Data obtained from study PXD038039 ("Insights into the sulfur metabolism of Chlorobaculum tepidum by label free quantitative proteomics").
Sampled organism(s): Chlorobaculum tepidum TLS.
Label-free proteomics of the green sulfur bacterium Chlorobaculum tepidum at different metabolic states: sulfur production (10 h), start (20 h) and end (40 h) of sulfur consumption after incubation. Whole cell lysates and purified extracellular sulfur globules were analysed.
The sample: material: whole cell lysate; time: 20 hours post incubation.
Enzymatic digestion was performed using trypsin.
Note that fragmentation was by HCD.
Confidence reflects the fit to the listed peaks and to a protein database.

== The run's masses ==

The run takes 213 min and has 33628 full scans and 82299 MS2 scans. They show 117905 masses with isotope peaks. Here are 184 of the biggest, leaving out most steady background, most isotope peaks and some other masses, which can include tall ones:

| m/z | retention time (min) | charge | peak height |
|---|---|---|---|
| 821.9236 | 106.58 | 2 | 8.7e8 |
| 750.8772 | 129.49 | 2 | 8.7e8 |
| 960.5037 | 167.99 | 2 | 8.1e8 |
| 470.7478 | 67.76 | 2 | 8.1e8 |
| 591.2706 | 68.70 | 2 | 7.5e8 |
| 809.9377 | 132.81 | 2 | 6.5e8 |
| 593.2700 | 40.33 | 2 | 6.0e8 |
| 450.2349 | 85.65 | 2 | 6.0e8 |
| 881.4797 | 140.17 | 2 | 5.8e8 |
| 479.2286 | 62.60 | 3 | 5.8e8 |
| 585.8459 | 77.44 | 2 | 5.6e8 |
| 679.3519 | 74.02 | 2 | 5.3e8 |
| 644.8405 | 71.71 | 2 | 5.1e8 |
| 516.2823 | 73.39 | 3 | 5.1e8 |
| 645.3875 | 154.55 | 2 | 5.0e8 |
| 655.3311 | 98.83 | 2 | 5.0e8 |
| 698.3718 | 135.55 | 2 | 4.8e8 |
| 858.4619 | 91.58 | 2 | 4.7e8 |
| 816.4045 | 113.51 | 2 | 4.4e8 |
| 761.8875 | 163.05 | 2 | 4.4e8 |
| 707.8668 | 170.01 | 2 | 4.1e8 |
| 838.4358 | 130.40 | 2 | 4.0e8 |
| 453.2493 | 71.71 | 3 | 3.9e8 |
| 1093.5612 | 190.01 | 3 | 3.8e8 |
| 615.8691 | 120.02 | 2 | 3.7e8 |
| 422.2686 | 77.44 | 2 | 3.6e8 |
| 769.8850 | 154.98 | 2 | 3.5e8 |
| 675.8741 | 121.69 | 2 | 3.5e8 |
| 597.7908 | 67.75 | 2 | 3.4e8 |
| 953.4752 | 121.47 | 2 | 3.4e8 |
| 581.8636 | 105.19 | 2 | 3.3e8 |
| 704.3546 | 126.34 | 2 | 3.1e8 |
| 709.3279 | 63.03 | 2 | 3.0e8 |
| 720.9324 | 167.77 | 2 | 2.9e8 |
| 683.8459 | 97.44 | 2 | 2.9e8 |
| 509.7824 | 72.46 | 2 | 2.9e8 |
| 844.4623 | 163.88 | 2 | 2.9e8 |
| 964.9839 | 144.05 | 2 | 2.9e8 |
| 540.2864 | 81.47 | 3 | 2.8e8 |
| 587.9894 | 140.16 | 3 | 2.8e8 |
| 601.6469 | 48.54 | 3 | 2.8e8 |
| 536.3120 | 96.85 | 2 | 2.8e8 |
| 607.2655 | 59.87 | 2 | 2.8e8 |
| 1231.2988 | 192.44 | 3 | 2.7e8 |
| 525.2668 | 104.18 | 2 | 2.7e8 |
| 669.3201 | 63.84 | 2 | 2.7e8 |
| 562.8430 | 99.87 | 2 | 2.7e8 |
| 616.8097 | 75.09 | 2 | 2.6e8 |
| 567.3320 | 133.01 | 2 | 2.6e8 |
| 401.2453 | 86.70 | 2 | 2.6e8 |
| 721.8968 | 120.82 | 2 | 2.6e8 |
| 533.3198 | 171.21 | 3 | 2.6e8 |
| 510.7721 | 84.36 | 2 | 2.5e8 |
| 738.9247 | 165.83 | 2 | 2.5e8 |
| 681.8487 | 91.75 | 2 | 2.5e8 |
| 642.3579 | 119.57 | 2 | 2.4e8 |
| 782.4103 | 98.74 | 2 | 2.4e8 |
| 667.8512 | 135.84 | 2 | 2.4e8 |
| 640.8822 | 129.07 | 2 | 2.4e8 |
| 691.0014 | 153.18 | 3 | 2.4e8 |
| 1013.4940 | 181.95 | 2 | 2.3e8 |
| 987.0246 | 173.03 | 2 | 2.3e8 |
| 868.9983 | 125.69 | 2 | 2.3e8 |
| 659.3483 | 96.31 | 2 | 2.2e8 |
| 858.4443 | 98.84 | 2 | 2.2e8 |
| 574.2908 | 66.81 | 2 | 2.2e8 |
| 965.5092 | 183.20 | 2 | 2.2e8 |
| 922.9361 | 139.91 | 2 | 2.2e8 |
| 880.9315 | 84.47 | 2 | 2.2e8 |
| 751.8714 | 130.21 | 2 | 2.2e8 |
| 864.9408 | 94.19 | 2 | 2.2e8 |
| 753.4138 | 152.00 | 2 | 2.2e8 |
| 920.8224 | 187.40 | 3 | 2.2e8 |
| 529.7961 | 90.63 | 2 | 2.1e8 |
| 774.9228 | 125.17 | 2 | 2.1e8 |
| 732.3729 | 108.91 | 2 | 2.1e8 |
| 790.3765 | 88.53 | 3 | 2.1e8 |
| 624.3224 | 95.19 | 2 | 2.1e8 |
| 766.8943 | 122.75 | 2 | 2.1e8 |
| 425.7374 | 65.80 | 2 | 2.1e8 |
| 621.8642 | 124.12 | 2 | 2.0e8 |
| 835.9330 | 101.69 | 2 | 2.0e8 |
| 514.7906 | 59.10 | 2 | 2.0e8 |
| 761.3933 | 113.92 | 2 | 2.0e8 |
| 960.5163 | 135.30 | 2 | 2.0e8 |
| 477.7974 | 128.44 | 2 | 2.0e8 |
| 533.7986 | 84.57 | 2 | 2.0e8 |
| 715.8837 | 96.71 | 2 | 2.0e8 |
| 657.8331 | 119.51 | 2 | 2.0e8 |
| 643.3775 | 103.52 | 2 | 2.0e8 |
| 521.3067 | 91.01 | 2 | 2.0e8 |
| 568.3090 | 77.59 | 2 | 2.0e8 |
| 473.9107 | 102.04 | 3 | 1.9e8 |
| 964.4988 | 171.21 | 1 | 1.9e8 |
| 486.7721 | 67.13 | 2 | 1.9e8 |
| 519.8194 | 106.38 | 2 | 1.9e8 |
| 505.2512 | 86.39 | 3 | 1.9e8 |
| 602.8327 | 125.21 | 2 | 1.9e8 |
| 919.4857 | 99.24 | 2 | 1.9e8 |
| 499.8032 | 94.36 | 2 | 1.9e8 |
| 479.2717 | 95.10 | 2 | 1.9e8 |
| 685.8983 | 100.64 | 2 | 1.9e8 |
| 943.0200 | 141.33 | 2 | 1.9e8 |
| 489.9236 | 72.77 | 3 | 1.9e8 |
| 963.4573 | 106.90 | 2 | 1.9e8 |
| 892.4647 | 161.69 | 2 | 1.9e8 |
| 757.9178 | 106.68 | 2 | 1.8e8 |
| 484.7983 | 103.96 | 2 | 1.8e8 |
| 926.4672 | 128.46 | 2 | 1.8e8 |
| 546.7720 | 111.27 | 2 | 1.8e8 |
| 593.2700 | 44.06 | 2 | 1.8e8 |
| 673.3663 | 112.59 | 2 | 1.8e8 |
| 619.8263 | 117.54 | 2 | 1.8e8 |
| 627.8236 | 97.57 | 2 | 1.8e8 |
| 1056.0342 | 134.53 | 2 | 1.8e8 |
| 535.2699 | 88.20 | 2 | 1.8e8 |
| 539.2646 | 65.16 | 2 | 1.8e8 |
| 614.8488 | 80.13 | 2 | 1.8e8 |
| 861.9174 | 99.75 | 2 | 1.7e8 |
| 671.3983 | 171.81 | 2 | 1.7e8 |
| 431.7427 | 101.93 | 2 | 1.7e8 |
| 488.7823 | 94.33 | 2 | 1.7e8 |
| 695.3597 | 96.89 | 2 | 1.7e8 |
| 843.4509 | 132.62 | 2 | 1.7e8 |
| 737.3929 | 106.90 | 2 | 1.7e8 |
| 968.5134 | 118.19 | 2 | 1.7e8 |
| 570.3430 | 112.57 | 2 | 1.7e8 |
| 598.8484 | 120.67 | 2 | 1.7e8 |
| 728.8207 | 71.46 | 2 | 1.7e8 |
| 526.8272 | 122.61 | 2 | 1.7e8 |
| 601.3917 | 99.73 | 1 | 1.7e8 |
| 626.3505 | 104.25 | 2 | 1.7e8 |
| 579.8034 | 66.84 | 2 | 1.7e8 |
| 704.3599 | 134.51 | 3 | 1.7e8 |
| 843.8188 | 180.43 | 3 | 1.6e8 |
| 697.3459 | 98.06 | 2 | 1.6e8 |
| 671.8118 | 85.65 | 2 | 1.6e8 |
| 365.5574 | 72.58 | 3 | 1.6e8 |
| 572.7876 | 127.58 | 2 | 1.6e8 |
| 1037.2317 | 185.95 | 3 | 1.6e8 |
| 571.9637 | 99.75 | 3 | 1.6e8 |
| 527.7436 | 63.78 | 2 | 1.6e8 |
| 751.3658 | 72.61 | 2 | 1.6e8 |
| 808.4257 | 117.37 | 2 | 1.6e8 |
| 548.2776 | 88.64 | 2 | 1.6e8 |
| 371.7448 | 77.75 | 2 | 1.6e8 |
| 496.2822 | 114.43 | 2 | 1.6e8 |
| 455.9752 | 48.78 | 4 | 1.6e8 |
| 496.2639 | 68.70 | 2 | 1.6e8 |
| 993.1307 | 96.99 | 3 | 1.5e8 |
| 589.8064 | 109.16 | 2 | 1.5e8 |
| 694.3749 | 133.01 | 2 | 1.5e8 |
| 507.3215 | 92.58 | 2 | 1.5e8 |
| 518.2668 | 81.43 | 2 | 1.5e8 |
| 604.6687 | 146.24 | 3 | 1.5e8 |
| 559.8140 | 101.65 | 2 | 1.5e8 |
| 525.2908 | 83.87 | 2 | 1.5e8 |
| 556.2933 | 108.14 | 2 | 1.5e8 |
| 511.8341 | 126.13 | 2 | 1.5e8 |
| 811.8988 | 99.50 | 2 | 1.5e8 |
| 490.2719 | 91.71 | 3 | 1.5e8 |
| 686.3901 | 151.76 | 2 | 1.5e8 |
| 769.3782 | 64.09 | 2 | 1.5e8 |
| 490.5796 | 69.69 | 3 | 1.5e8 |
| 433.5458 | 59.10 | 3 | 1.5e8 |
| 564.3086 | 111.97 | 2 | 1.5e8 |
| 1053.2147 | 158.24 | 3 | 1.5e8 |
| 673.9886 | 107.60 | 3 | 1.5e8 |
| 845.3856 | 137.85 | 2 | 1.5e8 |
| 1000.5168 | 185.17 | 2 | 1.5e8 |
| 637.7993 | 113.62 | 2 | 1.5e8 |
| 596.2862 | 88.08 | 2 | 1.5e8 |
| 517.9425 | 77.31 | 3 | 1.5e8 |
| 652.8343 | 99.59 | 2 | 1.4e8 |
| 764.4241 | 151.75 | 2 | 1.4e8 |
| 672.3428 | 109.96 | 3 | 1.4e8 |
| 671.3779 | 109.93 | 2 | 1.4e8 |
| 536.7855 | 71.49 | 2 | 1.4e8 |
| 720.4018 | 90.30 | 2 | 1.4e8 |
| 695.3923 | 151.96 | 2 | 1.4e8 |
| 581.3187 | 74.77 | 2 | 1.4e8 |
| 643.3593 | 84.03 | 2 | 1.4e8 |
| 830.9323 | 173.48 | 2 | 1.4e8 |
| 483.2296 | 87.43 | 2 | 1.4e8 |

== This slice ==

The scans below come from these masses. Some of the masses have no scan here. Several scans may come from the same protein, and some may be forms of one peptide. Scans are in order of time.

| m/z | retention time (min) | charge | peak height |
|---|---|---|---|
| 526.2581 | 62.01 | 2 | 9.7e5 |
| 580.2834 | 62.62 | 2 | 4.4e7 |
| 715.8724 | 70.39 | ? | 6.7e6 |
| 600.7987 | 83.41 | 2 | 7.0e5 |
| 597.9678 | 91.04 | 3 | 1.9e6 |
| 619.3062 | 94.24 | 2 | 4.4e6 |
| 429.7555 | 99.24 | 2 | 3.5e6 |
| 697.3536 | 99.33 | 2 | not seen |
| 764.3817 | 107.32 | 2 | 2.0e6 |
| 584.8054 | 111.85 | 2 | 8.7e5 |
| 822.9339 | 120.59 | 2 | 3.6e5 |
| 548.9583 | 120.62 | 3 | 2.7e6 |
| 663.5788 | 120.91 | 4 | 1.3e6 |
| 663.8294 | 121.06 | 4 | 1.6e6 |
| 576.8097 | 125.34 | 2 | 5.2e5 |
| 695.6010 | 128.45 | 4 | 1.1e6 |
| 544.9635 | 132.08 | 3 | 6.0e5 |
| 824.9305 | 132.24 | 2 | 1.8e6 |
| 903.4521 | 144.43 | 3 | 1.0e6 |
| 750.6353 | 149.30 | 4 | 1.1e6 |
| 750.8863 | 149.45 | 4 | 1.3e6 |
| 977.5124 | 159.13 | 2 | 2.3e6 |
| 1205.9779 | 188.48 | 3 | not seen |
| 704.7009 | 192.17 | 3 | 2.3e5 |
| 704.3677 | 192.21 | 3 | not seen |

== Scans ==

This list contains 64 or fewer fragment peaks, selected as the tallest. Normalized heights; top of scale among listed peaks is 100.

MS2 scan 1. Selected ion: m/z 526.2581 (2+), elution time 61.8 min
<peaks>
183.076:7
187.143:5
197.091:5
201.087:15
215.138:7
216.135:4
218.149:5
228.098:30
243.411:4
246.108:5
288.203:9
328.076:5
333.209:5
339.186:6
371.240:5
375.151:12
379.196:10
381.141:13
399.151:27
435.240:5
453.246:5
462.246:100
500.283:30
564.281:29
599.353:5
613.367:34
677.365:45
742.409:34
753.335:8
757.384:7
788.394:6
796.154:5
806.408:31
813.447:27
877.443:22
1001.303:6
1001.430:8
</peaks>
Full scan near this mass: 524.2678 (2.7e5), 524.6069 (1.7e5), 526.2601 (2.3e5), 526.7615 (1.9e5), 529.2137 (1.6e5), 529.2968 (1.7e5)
Matched peaks: 288.203 = y2, 435.240 = y3, 564.281 = y4, 677.365 = y5, 339.186 = y5++, 806.408 = y6, 877.443 = y7, 246.108 = b3, 375.151 = b4, 371.240 = y3-CH4SO, 500.283 = y4-CH4SO, 613.367 = y5-CH4SO, 742.409 = y6-CH4SO, 788.394 = y6-H2O, 813.447 = y7-CH4SO, 228.098 = b3-H2O
Suggested sequence: SSAEIEM[+15.9949]LR (prob. 0.99)
Source protein: Peptidase, M24 family protein (CT2145, Q8KAL1)

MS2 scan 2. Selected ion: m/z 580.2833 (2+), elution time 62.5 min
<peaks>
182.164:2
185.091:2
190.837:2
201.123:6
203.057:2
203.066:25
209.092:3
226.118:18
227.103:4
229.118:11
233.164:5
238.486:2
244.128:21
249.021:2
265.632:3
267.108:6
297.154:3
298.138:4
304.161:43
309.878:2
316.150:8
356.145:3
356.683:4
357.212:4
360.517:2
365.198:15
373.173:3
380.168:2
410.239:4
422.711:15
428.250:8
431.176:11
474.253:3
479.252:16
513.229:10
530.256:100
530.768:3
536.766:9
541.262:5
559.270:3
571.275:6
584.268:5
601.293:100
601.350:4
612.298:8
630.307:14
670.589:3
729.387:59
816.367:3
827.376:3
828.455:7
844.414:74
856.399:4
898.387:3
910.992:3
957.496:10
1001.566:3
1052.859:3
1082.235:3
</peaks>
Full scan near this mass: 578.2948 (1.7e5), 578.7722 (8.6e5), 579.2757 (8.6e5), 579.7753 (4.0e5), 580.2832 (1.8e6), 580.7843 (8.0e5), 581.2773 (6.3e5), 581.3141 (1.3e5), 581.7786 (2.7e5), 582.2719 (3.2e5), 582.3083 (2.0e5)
Matched peaks: none
Suggested sequence: not identified

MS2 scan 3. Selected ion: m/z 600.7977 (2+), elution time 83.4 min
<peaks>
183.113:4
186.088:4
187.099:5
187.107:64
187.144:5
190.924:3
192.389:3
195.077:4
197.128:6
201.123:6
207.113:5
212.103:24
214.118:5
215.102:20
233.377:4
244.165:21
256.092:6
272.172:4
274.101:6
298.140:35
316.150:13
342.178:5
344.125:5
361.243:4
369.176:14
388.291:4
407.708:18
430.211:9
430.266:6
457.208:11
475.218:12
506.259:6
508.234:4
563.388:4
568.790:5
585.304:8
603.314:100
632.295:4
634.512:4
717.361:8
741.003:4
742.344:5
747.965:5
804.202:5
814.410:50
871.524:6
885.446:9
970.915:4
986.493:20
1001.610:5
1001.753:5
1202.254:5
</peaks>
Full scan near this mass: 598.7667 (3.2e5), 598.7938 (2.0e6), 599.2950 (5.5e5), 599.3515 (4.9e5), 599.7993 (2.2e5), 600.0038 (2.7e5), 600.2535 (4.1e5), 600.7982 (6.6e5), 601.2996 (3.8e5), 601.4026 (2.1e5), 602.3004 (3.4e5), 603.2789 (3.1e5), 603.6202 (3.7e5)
Matched peaks: 506.259 = y4, 603.314 = y5, 717.361 = y6, 814.410 = y7, 407.708 = y7++, 885.446 = y8, 986.493 = y9, 215.102 = b2, 316.150 = b3, 585.304 = y5-H2O, 298.140 = b3-H2O, 369.176 = b4-H2O, 187.107 = a2, 183.113 = int(VT-H2O), 201.123 = int(VT), 212.103 = int(PN), 342.178 = int(PPF), 457.208 = int(PPFD)
Suggested sequence: DVTAPNPPFDK (prob. 0.99)
Source protein: CPBP family intramembrane metalloprotease (CT1077, Q8KDH3)

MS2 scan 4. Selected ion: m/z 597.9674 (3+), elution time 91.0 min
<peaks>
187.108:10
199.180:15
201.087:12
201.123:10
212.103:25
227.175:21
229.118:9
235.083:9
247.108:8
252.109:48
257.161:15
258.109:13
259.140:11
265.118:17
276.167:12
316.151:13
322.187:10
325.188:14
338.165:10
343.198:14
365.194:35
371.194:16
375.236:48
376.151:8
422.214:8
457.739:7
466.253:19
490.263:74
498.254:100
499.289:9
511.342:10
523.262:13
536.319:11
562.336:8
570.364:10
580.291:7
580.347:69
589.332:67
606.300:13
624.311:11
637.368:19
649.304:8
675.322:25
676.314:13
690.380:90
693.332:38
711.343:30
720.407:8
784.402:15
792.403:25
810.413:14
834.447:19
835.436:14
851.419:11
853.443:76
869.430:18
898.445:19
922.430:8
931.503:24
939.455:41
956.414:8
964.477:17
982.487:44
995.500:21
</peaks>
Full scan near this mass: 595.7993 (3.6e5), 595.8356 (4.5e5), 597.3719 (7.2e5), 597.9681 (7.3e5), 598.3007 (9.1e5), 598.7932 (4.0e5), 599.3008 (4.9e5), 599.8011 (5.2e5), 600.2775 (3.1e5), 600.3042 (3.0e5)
Matched peaks: 276.167 = y2, 375.236 = y3, 490.263 = y4, 589.332 = y5, 690.380 = y6, 853.443 = y7, 982.487 = y8, 252.109 = b2, 365.194 = b3, 422.214 = b4, 523.262 = b5, 624.311 = b6, 711.343 = b7, 810.413 = b8, 939.455 = b9, 259.140 = y2-NH3, 835.436 = y7-H2O, 964.477 = y8-H2O, 235.083 = b2-NH3, 606.300 = b6-H2O, 693.332 = b7-H2O, 792.403 = b8-H2O, 922.430 = b9-NH3, 187.108 = int(SV), 201.123 = int(TV), 229.118 = int(VE), 247.108 = int(YT-H2O), 265.118 = int(YT), 316.151 = int(SVE)
Suggested sequence: NHIGTTSVEYTVDVTR (prob. 0.99)
Source protein: Cytosolic long-chain acyl-CoA thioester hydrolase family protein (CT0744, Q8KEE5)
Probably mixed in: AEPNM[+15.9949]TTIFR [z=2] - 201.087 = b2, 322.187 = y2, 536.319 = y4, 637.368 = y5, 784.402 = y6, 898.445 = y7, 995.500 = y8

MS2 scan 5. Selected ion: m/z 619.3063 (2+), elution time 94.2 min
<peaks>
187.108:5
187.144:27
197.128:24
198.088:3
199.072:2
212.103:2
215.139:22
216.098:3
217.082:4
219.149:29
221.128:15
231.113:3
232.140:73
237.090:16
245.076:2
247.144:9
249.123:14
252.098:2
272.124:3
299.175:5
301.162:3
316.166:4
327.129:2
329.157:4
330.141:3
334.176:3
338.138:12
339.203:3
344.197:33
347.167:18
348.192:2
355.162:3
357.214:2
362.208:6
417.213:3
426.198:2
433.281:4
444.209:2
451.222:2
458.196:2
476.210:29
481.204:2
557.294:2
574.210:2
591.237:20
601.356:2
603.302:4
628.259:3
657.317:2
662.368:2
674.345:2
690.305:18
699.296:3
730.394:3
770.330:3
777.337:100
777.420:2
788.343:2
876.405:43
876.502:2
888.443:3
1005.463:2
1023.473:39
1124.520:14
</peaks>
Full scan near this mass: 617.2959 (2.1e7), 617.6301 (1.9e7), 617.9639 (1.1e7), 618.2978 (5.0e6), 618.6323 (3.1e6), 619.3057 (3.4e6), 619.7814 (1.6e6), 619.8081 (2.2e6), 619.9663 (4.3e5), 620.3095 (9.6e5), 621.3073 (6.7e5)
Matched peaks: 232.140 = y2, 347.167 = y3, 476.210 = y4, 591.237 = y5, 690.305 = y6, 777.337 = y7, 876.405 = y8, 1023.473 = y9, 1124.520 = y10, 215.139 = b2, 362.208 = b3, 329.157 = y3-H2O, 330.141 = y3-NH3, 458.196 = y4-H2O, 574.210 = y5-NH3, 1005.463 = y9-H2O, 197.128 = b2-H2O, 344.197 = b3-H2O, 187.144 = a2, 187.108 = int(VS), 217.082 = int(DE-CO), 219.149 = int(FV-CO), 221.128 = int(TF-CO), 231.113 = int(TF-H2O), 245.076 = int(DE), 247.144 = int(FV), 249.123 = int(TF), 316.166 = int(FVS-H2O), 334.176 = int(FVS), 348.192 = int(TFV)
Suggested sequence: ITFVSVDEN[+0.9840]GR (prob. 0.99)
Source protein: Cytosolic long-chain acyl-CoA thioester hydrolase family protein (CT0744, Q8KEE5)

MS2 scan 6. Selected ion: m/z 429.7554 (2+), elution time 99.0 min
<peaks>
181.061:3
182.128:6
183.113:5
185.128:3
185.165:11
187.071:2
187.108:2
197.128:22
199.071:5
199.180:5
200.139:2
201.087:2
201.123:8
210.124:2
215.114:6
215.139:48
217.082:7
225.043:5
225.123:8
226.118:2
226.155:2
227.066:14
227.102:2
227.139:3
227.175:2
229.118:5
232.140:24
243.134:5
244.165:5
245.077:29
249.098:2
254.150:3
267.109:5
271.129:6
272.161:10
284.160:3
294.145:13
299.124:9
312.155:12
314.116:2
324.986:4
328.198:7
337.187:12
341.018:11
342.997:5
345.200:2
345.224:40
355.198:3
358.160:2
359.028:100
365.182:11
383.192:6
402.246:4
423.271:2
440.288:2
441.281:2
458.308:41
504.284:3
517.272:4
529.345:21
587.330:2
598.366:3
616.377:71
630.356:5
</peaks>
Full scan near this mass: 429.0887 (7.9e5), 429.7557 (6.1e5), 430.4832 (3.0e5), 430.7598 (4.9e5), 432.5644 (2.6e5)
Matched peaks: 232.140 = y2, 345.224 = y3, 458.308 = y4, 529.345 = y5, 616.377 = y6, 243.134 = b2, 215.114 = y2-NH3, 328.198 = y3-NH3, 441.281 = y4-NH3, 598.366 = y6-H2O, 225.123 = b2-H2O, 312.155 = b3-H2O, 383.192 = b4-H2O, 215.139 = a2, 183.113 = int(LS-H2O), 185.128 = int(AL), 199.180 = int(LL-CO), 201.123 = int(LS), 227.175 = int(LL), 254.150 = int(LSA-H2O), 272.161 = int(LSA)
Suggested sequence: ELSALLGR (prob. 0.99)
Source protein: Peptidase, M24 family protein (CT2145, Q8KAL1)

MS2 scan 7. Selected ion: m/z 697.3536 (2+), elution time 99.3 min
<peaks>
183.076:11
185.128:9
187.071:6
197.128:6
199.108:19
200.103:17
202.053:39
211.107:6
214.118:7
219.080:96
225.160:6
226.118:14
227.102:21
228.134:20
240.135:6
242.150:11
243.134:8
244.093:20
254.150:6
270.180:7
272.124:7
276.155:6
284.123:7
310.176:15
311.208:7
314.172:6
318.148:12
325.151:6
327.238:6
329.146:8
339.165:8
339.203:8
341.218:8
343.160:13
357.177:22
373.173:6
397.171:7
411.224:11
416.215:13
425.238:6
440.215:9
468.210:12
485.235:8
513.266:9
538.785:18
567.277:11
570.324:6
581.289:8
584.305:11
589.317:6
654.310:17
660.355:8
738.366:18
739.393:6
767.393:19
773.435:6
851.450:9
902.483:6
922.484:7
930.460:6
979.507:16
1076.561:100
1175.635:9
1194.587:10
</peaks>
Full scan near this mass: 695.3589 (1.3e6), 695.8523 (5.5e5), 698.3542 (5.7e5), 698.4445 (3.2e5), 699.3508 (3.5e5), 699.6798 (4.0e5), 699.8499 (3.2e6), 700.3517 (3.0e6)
Matched peaks: 310.176 = y2, 738.366 = y6, 851.450 = y7, 922.484 = y8, 979.507 = y9, 1076.561 = y10, 538.785 = y10++, 1175.635 = y11, 219.080 = b2, 318.148 = b3, 254.150 = b3-CH4SO, 226.118 = int(PGA), 242.150 = int(GAI), 339.203 = int(PGAI)
Suggested sequence: AM[+15.9949]VPGAIGEEIYK (prob. 0.99)
Source protein: Peptidase, M24 family protein (CT2145, Q8KAL1)

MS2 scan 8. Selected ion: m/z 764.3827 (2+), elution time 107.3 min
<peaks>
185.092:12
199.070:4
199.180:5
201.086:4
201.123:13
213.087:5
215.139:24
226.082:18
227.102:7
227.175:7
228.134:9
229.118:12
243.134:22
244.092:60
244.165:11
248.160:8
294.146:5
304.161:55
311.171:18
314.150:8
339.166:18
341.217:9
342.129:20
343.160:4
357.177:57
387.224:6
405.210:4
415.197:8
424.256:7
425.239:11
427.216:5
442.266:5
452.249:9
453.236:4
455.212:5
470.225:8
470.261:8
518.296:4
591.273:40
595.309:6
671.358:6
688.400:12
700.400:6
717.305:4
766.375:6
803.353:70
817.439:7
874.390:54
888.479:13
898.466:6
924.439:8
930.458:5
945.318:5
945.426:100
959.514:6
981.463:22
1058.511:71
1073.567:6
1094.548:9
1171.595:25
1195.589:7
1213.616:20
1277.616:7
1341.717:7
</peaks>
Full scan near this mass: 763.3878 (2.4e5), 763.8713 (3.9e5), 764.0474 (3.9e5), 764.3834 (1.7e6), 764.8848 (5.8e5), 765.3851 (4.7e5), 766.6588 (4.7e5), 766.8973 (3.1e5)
Matched peaks: 304.161 = y2, 591.273 = y5, 803.353 = y7, 874.390 = y8, 945.426 = y9, 1058.511 = y10, 1171.595 = y11, 244.092 = b2, 357.177 = b3, 470.261 = b4, 226.082 = b2-H2O, 339.166 = b3-H2O, 452.249 = b4-H2O, 453.236 = b4-NH3, 442.266 = a4, 185.092 = int(PD-CO), 199.180 = int(LL-CO), 213.087 = int(PD), 227.175 = int(LL), 228.134 = int(NL), 341.217 = int(NLL)
Suggested sequence: ENLLLAAPDATDER (prob. 0.99)
Source protein: ABC transporter, ATP-binding protein CydC (cydC, Q8KBG5)

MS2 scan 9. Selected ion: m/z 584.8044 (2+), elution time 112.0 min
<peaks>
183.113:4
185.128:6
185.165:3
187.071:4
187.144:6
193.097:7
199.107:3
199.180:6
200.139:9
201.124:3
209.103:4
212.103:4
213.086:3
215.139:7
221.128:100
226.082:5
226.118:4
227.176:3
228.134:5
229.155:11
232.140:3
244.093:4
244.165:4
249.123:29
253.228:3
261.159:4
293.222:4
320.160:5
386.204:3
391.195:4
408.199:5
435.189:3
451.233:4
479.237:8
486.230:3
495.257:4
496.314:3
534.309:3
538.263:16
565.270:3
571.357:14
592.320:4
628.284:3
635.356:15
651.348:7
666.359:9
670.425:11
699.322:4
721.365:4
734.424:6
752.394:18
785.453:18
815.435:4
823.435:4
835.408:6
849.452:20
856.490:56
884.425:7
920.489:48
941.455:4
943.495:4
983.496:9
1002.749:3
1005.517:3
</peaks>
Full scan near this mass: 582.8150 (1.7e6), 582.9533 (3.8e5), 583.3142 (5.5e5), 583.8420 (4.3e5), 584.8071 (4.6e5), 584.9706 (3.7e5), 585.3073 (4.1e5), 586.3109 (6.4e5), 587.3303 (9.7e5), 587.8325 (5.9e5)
Matched peaks: 534.309 = y4, 635.356 = y5, 734.424 = y6, 849.452 = y7, 920.489 = y8, 249.123 = b2, 320.160 = b3, 435.189 = b4, 571.357 = y5-CH4SO, 670.425 = y6-CH4SO, 785.453 = y7-CH4SO, 856.490 = y8-CH4SO, 221.128 = a2
Suggested sequence: TFADVTM[+15.9949]IVR (prob. 0.99)
Source protein: Peptidase, M24 family protein (CT2145, Q8KAL1)

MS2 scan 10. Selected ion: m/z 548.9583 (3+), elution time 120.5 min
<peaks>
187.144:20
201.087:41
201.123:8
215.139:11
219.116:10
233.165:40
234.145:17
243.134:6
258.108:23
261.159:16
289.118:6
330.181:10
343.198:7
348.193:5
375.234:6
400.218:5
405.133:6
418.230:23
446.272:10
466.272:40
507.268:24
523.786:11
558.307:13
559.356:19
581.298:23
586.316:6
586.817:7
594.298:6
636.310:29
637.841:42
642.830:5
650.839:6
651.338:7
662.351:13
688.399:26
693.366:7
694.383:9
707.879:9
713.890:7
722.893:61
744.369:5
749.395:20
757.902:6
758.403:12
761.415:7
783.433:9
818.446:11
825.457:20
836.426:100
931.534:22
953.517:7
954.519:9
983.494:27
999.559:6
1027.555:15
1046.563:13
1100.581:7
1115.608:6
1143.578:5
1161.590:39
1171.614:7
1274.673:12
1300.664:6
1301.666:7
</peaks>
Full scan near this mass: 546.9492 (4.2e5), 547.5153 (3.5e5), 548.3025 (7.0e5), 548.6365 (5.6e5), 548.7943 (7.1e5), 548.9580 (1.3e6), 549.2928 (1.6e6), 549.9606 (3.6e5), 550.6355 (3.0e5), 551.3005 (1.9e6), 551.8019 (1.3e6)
Matched peaks: 234.145 = y2, 418.230 = y4, 662.351 = y6, 818.446 = y7, 931.534 = y8, 466.272 = y8++, 1046.563 = y9, 523.786 = y9++, 1161.590 = y10, 581.298 = y10++, 1274.673 = y11, 637.841 = y11++, 694.383 = y12++, 722.893 = y13++, 201.087 = b2, 258.108 = b3, 400.218 = y4-H2O, 1143.578 = y10-H2O, 713.890 = y13-H2O++
Suggested sequence: AEGLIDDIRPFPSSK (prob. 0.99)
Source protein: Peptidase, M24 family protein (CT2145, Q8KAL1)
Probably mixed in: KTIEAFQHELASIR [z=3] - 375.234 = y3, 446.272 = y4, 559.356 = y5, 688.399 = y6, 825.457 = y7, 953.517 = y8, 1100.581 = y9, 1171.614 = y10, 1300.664 = y11

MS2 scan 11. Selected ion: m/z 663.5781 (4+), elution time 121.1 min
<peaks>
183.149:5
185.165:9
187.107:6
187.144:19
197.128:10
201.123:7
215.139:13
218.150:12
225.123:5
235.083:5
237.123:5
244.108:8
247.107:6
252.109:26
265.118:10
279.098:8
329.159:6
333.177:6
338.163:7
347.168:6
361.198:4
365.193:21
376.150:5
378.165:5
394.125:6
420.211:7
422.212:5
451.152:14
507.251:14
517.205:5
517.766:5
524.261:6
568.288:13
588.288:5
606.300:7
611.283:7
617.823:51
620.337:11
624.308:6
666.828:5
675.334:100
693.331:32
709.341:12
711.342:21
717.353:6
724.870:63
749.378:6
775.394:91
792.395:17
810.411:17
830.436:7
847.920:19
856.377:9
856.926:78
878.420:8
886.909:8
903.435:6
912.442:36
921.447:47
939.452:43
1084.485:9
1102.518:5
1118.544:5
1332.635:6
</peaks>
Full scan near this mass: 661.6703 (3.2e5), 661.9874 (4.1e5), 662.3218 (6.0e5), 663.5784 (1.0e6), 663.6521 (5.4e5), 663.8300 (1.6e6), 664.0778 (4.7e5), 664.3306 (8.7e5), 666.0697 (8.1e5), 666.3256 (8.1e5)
Against scan 4, the neutral mass is about 859.40 Da heavier. Shared peaks include that scan's b2, b3, b4, b6, b7, b8 and b9.
Matched peaks: 507.251 = y5, 620.337 = y6, 749.378 = y7, 878.420 = y8, 517.766 = y9++, 568.288 = y10++, 617.823 = y11++, 675.334 = y12++, 724.870 = y13++, 775.394 = y14++, 856.926 = y15++, 921.447 = y16++, 252.109 = b2, 365.193 = b3, 422.212 = b4, 624.308 = b6, 711.342 = b7, 810.411 = b8, 939.452 = b9, 1102.518 = b10, 1118.544 = y10-NH3, 1332.635 = y12-NH3, 666.828 = y12-NH3++, 847.920 = y15-H2O++, 912.442 = y16-H2O++, 235.083 = b2-NH3, 606.300 = b6-H2O, 693.331 = b7-H2O, 347.168 = b7-H2O++, 792.395 = b8-H2O, 187.107 = int(SV), 201.123 = int(TV), 237.123 = int(YT-CO), 247.107 = int(YT-H2O), 265.118 = int(YT)
Suggested sequence: NHIGTTSVEYTVDVTREEISTGSR (prob. 0.99)
Source protein: Cytosolic long-chain acyl-CoA thioester hydrolase family protein (CT0744, Q8KEE5)
Probably mixed in: ELDLM[+15.9949]NAYWR [z=2] - 361.198 = y2, 524.261 = y3, 709.341 = y5, 856.377 = y6, 1084.485 = y8

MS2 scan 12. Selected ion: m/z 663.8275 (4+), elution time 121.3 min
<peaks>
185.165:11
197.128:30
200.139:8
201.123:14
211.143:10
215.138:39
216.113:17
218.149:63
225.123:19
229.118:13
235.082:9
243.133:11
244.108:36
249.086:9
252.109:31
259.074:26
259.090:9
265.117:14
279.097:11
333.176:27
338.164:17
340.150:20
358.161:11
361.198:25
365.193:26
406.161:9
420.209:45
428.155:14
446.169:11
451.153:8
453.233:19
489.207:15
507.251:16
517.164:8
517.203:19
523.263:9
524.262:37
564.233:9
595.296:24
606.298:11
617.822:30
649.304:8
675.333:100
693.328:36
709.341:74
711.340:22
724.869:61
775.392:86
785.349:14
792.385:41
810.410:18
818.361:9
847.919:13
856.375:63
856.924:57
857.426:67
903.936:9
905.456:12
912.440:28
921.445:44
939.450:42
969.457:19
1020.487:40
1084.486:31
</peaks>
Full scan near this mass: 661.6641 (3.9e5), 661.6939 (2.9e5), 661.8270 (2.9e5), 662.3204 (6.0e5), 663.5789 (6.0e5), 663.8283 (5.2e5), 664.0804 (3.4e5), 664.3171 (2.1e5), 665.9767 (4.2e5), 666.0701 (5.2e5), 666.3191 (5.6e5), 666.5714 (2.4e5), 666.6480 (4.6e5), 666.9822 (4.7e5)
Matched peaks: 507.251 = y5, 617.822 = y11++, 675.333 = y12++, 724.869 = y13++, 775.392 = y14++, 856.924 = y15++, 921.445 = y16++, 252.109 = b2, 365.193 = b3, 523.263 = b5, 711.340 = b7, 810.410 = b8, 939.450 = b9, 847.919 = y15-H2O++, 912.440 = y16-H2O++, 235.082 = b2-NH3, 606.298 = b6-H2O, 693.328 = b7-H2O, 201.123 = int(TV), 215.138 = int(EI-CO), 225.123 = int(EI-H2O), 229.118 = int(VE), 243.133 = int(EI), 259.090 = int(EE), 265.117 = int(YT), 524.262 = b5 iso1, 857.426 = y15++ iso1
Suggested sequence: NHIGTTSVEYTVDVTREEISTGSR at M+1 (prob. 0.90)
Source protein: Cytosolic long-chain acyl-CoA thioester hydrolase family protein (CT0744, Q8KEE5)

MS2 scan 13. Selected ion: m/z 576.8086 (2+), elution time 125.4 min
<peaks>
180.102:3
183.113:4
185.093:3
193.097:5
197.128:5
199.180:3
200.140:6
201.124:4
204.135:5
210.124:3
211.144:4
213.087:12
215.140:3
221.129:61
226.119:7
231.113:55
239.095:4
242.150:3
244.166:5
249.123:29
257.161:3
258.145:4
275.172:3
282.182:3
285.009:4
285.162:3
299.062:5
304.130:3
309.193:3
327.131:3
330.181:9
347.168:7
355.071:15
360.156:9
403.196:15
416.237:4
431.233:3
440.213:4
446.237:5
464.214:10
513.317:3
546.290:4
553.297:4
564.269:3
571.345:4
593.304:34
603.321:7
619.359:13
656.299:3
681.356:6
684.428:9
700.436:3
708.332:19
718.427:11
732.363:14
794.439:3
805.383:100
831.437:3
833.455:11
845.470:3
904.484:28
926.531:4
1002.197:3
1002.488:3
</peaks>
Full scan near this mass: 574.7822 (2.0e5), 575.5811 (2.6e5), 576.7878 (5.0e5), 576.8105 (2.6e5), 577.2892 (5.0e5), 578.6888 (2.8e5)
Compared with scan 9, this peptide measures about 15.99 Da lighter. The peaks in common include scan 9's b2. Moved by the same mass: scan 9's y5 to 619.359, y6 to 718.427, y7 to 833.455, y8 to 904.484.
Matched peaks: 619.359 = y5, 718.427 = y6, 833.455 = y7, 904.484 = y8, 249.123 = b2, 257.161 = y2-NH3, 231.113 = b2-H2O, 221.129 = a2
Suggested sequence: TFADVTMIVR (prob. 0.90)
Source protein: Peptidase, M24 family protein (CT2145, Q8KAL1)
Probably mixed in: FTVPDFVGDR [z=2] - 347.168 = y3, 446.237 = y4, 593.304 = y5, 708.332 = y6, 805.383 = y7

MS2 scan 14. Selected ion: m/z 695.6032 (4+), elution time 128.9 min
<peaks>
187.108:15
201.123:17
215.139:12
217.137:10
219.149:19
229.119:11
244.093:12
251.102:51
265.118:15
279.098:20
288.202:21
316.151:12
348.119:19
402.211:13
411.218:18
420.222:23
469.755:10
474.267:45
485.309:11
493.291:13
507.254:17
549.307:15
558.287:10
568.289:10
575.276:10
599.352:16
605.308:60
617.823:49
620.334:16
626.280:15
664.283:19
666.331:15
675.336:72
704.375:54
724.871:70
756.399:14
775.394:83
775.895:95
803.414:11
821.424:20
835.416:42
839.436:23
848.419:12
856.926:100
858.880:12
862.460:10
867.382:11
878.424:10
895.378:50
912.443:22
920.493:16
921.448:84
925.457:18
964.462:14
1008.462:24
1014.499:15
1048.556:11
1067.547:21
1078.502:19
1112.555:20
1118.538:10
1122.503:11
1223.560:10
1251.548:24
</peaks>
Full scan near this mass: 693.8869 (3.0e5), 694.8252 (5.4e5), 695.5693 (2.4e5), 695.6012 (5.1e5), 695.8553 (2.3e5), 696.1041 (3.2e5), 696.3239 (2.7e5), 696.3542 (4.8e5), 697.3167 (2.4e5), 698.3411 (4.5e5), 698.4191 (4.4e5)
Compared with scan 11, the neutral mass is about 128.10 Da heavier. Recurring here: scan 11's y8, y10++, y11++, y12++, y13++, y14++, y15++ and y16++. Shifted by that mass: that scan's b3 to 493.291 (b4 here), b7 to 839.436 (b8 here), b9 to 1067.547 (b10 here).
Matched peaks: 420.222 = y4, 507.254 = y5, 620.334 = y6, 878.424 = y8, 568.289 = y10++, 617.823 = y11++, 675.336 = y12++, 724.871 = y13++, 775.394 = y14++, 856.926 = y15++, 921.448 = y16++, 1014.499 = y18++, 493.291 = b4, 839.436 = b8, 469.755 = b9++, 1067.547 = b10, 666.331 = b12++, 402.211 = y4-H2O, 1118.538 = y10-NH3, 848.419 = y15-NH3++, 912.443 = y16-H2O++, 821.424 = b8-H2O, 411.218 = b8-H2O++, 920.493 = b9-H2O, 187.108 = int(SV), 201.123 = int(TV), 229.119 = int(VE), 265.118 = int(YT), 316.151 = int(SVE), 775.895 = y14++ iso1
Suggested sequence: KNHIGTTSVEYTVDVTREEISTGSR (prob. 0.99)
Source protein: Cytosolic long-chain acyl-CoA thioester hydrolase family protein (CT0744, Q8KEE5)

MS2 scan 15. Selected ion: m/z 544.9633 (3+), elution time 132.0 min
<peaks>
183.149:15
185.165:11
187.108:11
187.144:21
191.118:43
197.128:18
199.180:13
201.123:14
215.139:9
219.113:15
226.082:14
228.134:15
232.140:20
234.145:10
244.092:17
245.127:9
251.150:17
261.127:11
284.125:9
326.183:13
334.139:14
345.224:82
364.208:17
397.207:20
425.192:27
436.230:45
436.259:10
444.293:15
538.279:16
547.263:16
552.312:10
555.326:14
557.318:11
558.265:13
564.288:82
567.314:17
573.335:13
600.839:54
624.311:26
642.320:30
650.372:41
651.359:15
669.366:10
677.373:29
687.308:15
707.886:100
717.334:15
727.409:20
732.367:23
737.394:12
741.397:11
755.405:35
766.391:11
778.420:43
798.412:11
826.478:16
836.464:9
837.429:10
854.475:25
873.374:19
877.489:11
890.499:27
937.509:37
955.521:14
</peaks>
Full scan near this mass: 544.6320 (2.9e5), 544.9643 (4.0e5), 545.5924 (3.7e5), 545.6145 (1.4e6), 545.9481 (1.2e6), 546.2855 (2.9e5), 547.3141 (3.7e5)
Matched peaks: 436.259 = y7++, 557.318 = y9++, 600.839 = y10++, 650.372 = y11++, 707.886 = y12++, 219.113 = b2, 334.139 = b3, 741.397 = y6-NH3, 191.118 = a2
Suggested sequence: AFDVSLEIQEAVRR (prob. 0.90)
Source protein: Peptidase, M24 family protein (CT2145, Q8KAL1)
Probably mixed in: ENLREIVTIQFNR [z=3] - 244.092 = b2, 436.230 = y3, 564.288 = y4, 642.320 = b5, 677.373 = y5, 755.405 = b6, 778.420 = y6, 854.475 = b7, 877.489 = y7, 955.521 = b8

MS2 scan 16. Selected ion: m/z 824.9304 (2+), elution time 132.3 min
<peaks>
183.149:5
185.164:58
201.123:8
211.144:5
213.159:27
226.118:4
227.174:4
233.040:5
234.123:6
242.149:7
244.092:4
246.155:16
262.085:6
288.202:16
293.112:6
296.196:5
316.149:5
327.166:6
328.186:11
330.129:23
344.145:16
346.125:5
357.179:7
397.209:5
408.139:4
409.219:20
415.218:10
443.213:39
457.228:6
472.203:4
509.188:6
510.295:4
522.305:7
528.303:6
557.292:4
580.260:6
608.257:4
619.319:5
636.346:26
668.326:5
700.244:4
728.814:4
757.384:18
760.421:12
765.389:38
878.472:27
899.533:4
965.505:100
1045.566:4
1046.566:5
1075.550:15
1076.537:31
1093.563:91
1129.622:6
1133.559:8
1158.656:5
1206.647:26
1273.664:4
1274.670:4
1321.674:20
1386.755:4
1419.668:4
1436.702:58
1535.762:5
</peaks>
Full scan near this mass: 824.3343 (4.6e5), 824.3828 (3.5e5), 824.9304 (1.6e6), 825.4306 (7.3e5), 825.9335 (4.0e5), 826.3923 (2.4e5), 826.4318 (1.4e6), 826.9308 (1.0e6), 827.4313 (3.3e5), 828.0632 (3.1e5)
Matched peaks: 246.155 = y2, 409.219 = y3, 522.305 = y4, 636.346 = y5, 765.389 = y6, 878.472 = y7, 965.505 = y8, 1093.563 = y9, 1206.647 = y10, 1321.674 = y11, 1436.702 = y12, 1535.762 = y13, 213.159 = b2, 328.186 = b3, 443.213 = b4, 619.319 = y5-NH3, 1075.550 = y9-H2O, 1076.537 = y9-NH3, 1419.668 = y12-NH3, 185.164 = a2, 415.218 = a4, 201.123 = int(SL), 242.149 = int(IQ), 244.092 = int(EN), 330.129 = int(VDD), 344.145 = int(DDI), 357.179 = int(DIQ), 472.203 = int(DDIQ)
Suggested sequence: IVDDIQSLENIYAR (prob. 0.99)
Source protein: ABC transporter, ATP-binding protein CydC (cydC, Q8KBG5)

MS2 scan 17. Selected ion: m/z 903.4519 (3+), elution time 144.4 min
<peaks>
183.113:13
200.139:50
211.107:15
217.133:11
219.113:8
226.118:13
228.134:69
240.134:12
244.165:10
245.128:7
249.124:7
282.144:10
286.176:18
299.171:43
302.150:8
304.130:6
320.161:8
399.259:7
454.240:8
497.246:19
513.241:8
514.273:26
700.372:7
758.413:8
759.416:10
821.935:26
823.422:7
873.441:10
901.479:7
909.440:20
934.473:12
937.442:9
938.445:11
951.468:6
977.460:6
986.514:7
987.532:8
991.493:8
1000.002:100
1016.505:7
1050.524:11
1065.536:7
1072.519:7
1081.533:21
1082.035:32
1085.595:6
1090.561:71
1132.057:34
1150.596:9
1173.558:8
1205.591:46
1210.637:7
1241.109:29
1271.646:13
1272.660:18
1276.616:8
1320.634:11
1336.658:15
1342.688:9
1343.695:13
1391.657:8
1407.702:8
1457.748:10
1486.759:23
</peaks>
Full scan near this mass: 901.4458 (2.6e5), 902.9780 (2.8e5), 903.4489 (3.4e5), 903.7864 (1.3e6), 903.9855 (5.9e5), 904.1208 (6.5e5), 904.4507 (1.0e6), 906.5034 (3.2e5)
Matched peaks: 514.273 = y5, 700.372 = y7, 934.473 = y9, 1090.561 = y11, 1205.591 = y12, 1486.759 = y15, 821.935 = y16++, 1000.002 = y20++, 1081.533 = y21++, 1132.057 = y22++, 1241.109 = y24++, 228.134 = b2, 299.171 = b3, 497.246 = y5-NH3, 249.124 = y5-NH3++, 991.493 = y20-NH3++, 1072.519 = y21-H2O++, 211.107 = b2-NH3, 282.144 = b3-NH3, 200.139 = a2, 219.113 = int(AF), 226.118 = int(PQ), 302.150 = int(AFT-H2O), 320.161 = int(AFT), 513.241 = int(PGSDR), 1082.035 = y21++ iso1
Suggested sequence: NLAFTYPGSDRPALDGVSFSVPQGGR (prob. 0.99)
Source protein: ABC transporter, ATP-binding protein CydC (cydC, Q8KBG5)

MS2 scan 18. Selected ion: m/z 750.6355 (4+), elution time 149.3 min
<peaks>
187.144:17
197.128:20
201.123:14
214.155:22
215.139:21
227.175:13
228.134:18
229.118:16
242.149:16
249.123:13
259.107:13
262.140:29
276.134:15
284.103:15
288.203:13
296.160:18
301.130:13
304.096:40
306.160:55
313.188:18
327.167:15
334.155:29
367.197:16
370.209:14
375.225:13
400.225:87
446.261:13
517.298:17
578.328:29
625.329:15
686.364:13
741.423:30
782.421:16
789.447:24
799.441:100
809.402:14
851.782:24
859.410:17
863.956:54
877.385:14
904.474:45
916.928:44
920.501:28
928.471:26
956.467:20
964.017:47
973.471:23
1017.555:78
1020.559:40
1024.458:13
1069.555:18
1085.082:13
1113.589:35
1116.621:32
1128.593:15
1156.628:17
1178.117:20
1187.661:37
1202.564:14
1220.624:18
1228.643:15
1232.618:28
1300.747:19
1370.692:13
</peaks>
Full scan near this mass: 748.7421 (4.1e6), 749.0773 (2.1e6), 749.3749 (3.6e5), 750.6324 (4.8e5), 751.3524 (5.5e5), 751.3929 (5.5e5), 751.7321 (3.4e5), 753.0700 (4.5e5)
Matched peaks: 799.441 = y6, 400.225 = y6++, 578.328 = y9++, 863.956 = y15++, 920.501 = y16++, 964.017 = y17++, 1020.559 = y18++, 1085.082 = y19++, 1113.589 = y20++, 334.155 = b2, 782.421 = y6-NH3, 306.160 = a2, 228.134 = int(IGG), 327.167 = int(PTQ), 625.329 = int(PEELR)
Suggested sequence: FWNPTQGEISIGGQTIDKLDPEELRR (prob. 0.90)
Source protein: ABC transporter, ATP-binding protein CydC (cydC, Q8KBG5)

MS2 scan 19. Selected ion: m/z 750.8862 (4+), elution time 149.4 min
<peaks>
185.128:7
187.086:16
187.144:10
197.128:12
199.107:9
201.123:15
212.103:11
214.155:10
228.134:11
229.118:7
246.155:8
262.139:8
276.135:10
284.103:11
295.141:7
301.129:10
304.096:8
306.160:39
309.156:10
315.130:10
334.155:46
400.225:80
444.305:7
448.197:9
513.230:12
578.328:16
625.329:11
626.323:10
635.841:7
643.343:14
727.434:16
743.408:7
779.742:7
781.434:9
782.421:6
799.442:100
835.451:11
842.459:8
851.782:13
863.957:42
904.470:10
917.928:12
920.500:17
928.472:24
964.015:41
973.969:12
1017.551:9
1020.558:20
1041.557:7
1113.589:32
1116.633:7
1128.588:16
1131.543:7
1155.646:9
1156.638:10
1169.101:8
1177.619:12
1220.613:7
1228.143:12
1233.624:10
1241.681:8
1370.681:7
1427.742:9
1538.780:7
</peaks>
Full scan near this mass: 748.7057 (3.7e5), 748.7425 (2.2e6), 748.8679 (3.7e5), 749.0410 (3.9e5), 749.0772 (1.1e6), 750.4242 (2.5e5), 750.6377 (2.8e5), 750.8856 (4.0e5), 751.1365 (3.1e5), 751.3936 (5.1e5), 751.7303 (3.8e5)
Matched peaks: 444.305 = y3, 799.442 = y6, 400.225 = y6++, 1155.646 = y9, 578.328 = y9++, 635.841 = y10++, 835.451 = y14++, 863.957 = y15++, 920.500 = y16++, 964.015 = y17++, 1020.558 = y18++, 1113.589 = y20++, 1177.619 = y21++, 1228.143 = y22++, 334.155 = b2, 448.197 = b3, 781.434 = y6-H2O, 782.421 = y6-NH3, 1169.101 = y21-NH3++, 306.160 = a2, 199.107 = int(PT), 201.123 = int(IS), 212.103 = int(NP), 228.134 = int(IGG), 229.118 = int(ID), 301.129 = int(WN), 315.130 = int(QGE), 513.230 = int(PTQGE), 625.329 = int(PEELR)
Suggested sequence: FWNPTQGEISIGGQTIDKLDPEELRR at M+1 (prob. 0.99)
Source protein: ABC transporter, ATP-binding protein CydC (cydC, Q8KBG5)

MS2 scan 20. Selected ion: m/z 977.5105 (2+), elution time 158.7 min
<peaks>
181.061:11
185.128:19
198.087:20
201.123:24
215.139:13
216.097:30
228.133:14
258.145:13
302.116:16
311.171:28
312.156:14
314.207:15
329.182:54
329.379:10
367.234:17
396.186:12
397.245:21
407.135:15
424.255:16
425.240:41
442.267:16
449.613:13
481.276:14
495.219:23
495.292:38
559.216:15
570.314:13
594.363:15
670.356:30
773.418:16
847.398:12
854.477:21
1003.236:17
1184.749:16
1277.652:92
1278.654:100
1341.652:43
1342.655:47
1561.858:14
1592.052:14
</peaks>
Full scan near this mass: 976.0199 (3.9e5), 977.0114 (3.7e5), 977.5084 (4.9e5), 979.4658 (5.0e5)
Matched peaks: none
Suggested sequence: unassigned
Part of the spectrum fits: QSLLAVPGM[+15.9949]GEAITGFAFK [z=2] - 216.097 = b2, 329.182 = b3, 442.267 = b4, 670.356 = y6, 854.477 = y8, 1341.652 = y13

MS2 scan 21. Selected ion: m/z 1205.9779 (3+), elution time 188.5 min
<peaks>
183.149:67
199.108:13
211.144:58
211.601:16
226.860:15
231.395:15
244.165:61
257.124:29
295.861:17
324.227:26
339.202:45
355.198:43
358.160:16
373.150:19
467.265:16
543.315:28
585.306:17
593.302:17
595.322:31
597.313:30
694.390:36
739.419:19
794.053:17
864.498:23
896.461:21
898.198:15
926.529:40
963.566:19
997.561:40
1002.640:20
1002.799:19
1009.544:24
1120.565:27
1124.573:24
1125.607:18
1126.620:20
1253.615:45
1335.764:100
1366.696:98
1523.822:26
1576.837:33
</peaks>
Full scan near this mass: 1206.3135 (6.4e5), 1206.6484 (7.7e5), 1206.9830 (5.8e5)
Matched peaks: 244.165 = y2, 543.315 = y5, 926.529 = y9, 997.561 = y10, 1335.764 = y13, 1523.822 = y15, 597.313 = b6, 896.461 = b9, 1009.544 = b10, 1124.573 = b11, 1253.615 = b12, 1366.696 = b13, 1576.837 = b15, 355.198 = y3-H2O, 183.149 = int(LP-CO), 211.144 = int(LP), 257.124 = int(AQG), 324.227 = int(LPL), 339.202 = int(PLQ), 358.160 = int(ELD), 595.322 = int(PLQAGQ)
Suggested sequence: FVGHGVGLELDELPLLAQGFGMPLQAGQVVAVEPK (prob. 0.90)
Source protein: Peptidase, M24 family protein (CT2145, Q8KAL1)

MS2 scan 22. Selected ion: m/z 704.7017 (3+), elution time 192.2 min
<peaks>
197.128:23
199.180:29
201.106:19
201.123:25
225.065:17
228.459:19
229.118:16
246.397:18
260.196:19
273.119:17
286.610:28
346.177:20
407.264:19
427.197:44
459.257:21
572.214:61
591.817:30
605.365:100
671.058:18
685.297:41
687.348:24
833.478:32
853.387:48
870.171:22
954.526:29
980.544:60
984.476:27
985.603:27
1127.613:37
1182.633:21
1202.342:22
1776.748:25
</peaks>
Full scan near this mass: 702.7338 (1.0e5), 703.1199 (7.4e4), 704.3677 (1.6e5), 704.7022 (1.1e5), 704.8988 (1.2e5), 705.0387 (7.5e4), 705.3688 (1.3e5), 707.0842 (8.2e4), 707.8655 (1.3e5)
Matched peaks: 260.196 = y2, 407.264 = y3, 605.365 = y5, 833.478 = y7, 980.544 = y8, 1127.613 = y9, 572.214 = b5, 286.610 = b5++, 685.297 = b6, 984.476 = b9, 853.387 = b8-H2O, 427.197 = b8-H2O++, 197.128 = int(VP), 201.123 = int(SI), 229.118 = int(EV), 346.177 = int(PTF), 459.257 = int(PTFL)
Suggested sequence: HSAEM[+15.9949]LVSIFFEVPTFLK at M+1 (prob. 0.90)
Source protein: Peptidase, M24 family protein (CT2145, Q8KAL1)

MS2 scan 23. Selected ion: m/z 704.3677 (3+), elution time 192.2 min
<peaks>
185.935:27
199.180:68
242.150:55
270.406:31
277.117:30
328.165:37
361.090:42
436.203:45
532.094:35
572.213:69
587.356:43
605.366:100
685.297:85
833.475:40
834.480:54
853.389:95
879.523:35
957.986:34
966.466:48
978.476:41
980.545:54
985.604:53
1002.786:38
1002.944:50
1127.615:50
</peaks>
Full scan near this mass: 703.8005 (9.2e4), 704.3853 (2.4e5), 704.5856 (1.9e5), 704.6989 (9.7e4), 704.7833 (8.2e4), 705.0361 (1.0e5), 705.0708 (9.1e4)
Matched peaks: 605.366 = y5, 833.475 = y7, 980.545 = y8, 1127.615 = y9, 572.213 = b5, 685.297 = b6, 436.203 = b8++, 587.356 = y5-H2O, 853.389 = b8-H2O, 966.466 = b9-H2O, 277.117 = int(FE)
Suggested sequence: HSAEM[+15.9949]LVSIFFEVPTFLK (prob. 0.90)
Source protein: Peptidase, M24 family protein (CT2145, Q8KAL1)

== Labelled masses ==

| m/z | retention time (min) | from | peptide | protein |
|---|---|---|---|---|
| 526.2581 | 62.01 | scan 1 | SSAEIEM[+15.9949]LR | Peptidase, M24 family protein (Q8KAL1) |
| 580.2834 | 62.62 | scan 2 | unlabelled | - |
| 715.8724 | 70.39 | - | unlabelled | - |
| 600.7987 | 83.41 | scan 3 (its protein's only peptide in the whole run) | DVTAPNPPFDK | CPBP family intramembrane metalloprotease (Q8KDH3) (rests on one peptide) |
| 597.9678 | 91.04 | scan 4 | NHIGTTSVEYTVDVTR | Cytosolic long-chain acyl-CoA thioester hydrolase family protein (Q8KEE5) |
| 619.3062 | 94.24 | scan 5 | ITFVSVDEN[+0.9840]GR | Cytosolic long-chain acyl-CoA thioester hydrolase family protein (Q8KEE5) |
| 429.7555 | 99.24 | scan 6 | ELSALLGR | Peptidase, M24 family protein (Q8KAL1) |
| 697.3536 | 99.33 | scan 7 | AM[+15.9949]VPGAIGEEIYK | Peptidase, M24 family protein (Q8KAL1) |
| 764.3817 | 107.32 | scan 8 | ENLLLAAPDATDER | cydC |
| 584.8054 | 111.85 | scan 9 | TFADVTM[+15.9949]IVR | Peptidase, M24 family protein (Q8KAL1) |
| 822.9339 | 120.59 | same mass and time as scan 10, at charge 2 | AEGLIDDIRPFPSSK | Peptidase, M24 family protein (Q8KAL1) |
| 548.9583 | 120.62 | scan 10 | AEGLIDDIRPFPSSK | Peptidase, M24 family protein (Q8KAL1) |
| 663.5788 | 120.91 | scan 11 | NHIGTTSVEYTVDVTREEISTGSR | Cytosolic long-chain acyl-CoA thioester hydrolase family protein (Q8KEE5) |
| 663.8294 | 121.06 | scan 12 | NHIGTTSVEYTVDVTREEISTGSR at M+1 | Cytosolic long-chain acyl-CoA thioester hydrolase family protein (Q8KEE5) |
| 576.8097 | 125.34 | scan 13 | TFADVTMIVR | Peptidase, M24 family protein (Q8KAL1) |
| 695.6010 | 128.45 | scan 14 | KNHIGTTSVEYTVDVTREEISTGSR | Cytosolic long-chain acyl-CoA thioester hydrolase family protein (Q8KEE5) |
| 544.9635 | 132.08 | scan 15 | AFDVSLEIQEAVRR | Peptidase, M24 family protein (Q8KAL1) |
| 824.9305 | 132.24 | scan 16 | IVDDIQSLENIYAR | cydC |
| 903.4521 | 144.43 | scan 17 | NLAFTYPGSDRPALDGVSFSVPQGGR | cydC |
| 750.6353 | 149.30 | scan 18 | FWNPTQGEISIGGQTIDKLDPEELRR | cydC |
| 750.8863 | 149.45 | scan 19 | FWNPTQGEISIGGQTIDKLDPEELRR at M+1 | cydC |
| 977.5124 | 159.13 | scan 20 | unlabelled | - |
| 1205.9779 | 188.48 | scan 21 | FVGHGVGLELDELPLLAQGFGMPLQAGQVVAVEPK | Peptidase, M24 family protein (Q8KAL1) |
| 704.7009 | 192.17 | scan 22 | HSAEM[+15.9949]LVSIFFEVPTFLK at M+1 | Peptidase, M24 family protein (Q8KAL1) |
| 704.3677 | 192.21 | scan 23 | HSAEM[+15.9949]LVSIFFEVPTFLK | Peptidase, M24 family protein (Q8KAL1) |

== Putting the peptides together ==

- Scans 1, 6, 7, 9, 10, 13, 15, 21, 22 and 23: 8 peptides of Peptidase, M24 family protein (CT2145, Q8KAL1). These scans cover residues 66-88, 116-125, 132-158, 267-293 and 318-352 of its 387 residues.
- Scans 4, 5, 11, 12 and 14: 4 peptides of Cytosolic long-chain acyl-CoA thioester hydrolase family protein (CT0744, Q8KEE5). These scans cover residues 70-94 and 102-112 of its 118 residues.
- Scans 8, 16, 17, 18 and 19: 4 peptides of ABC transporter, ATP-binding protein CydC (cydC, Q8KBG5). These scans cover residues 119-132, 339-364, 385-410 and 428-441 of its 572 residues.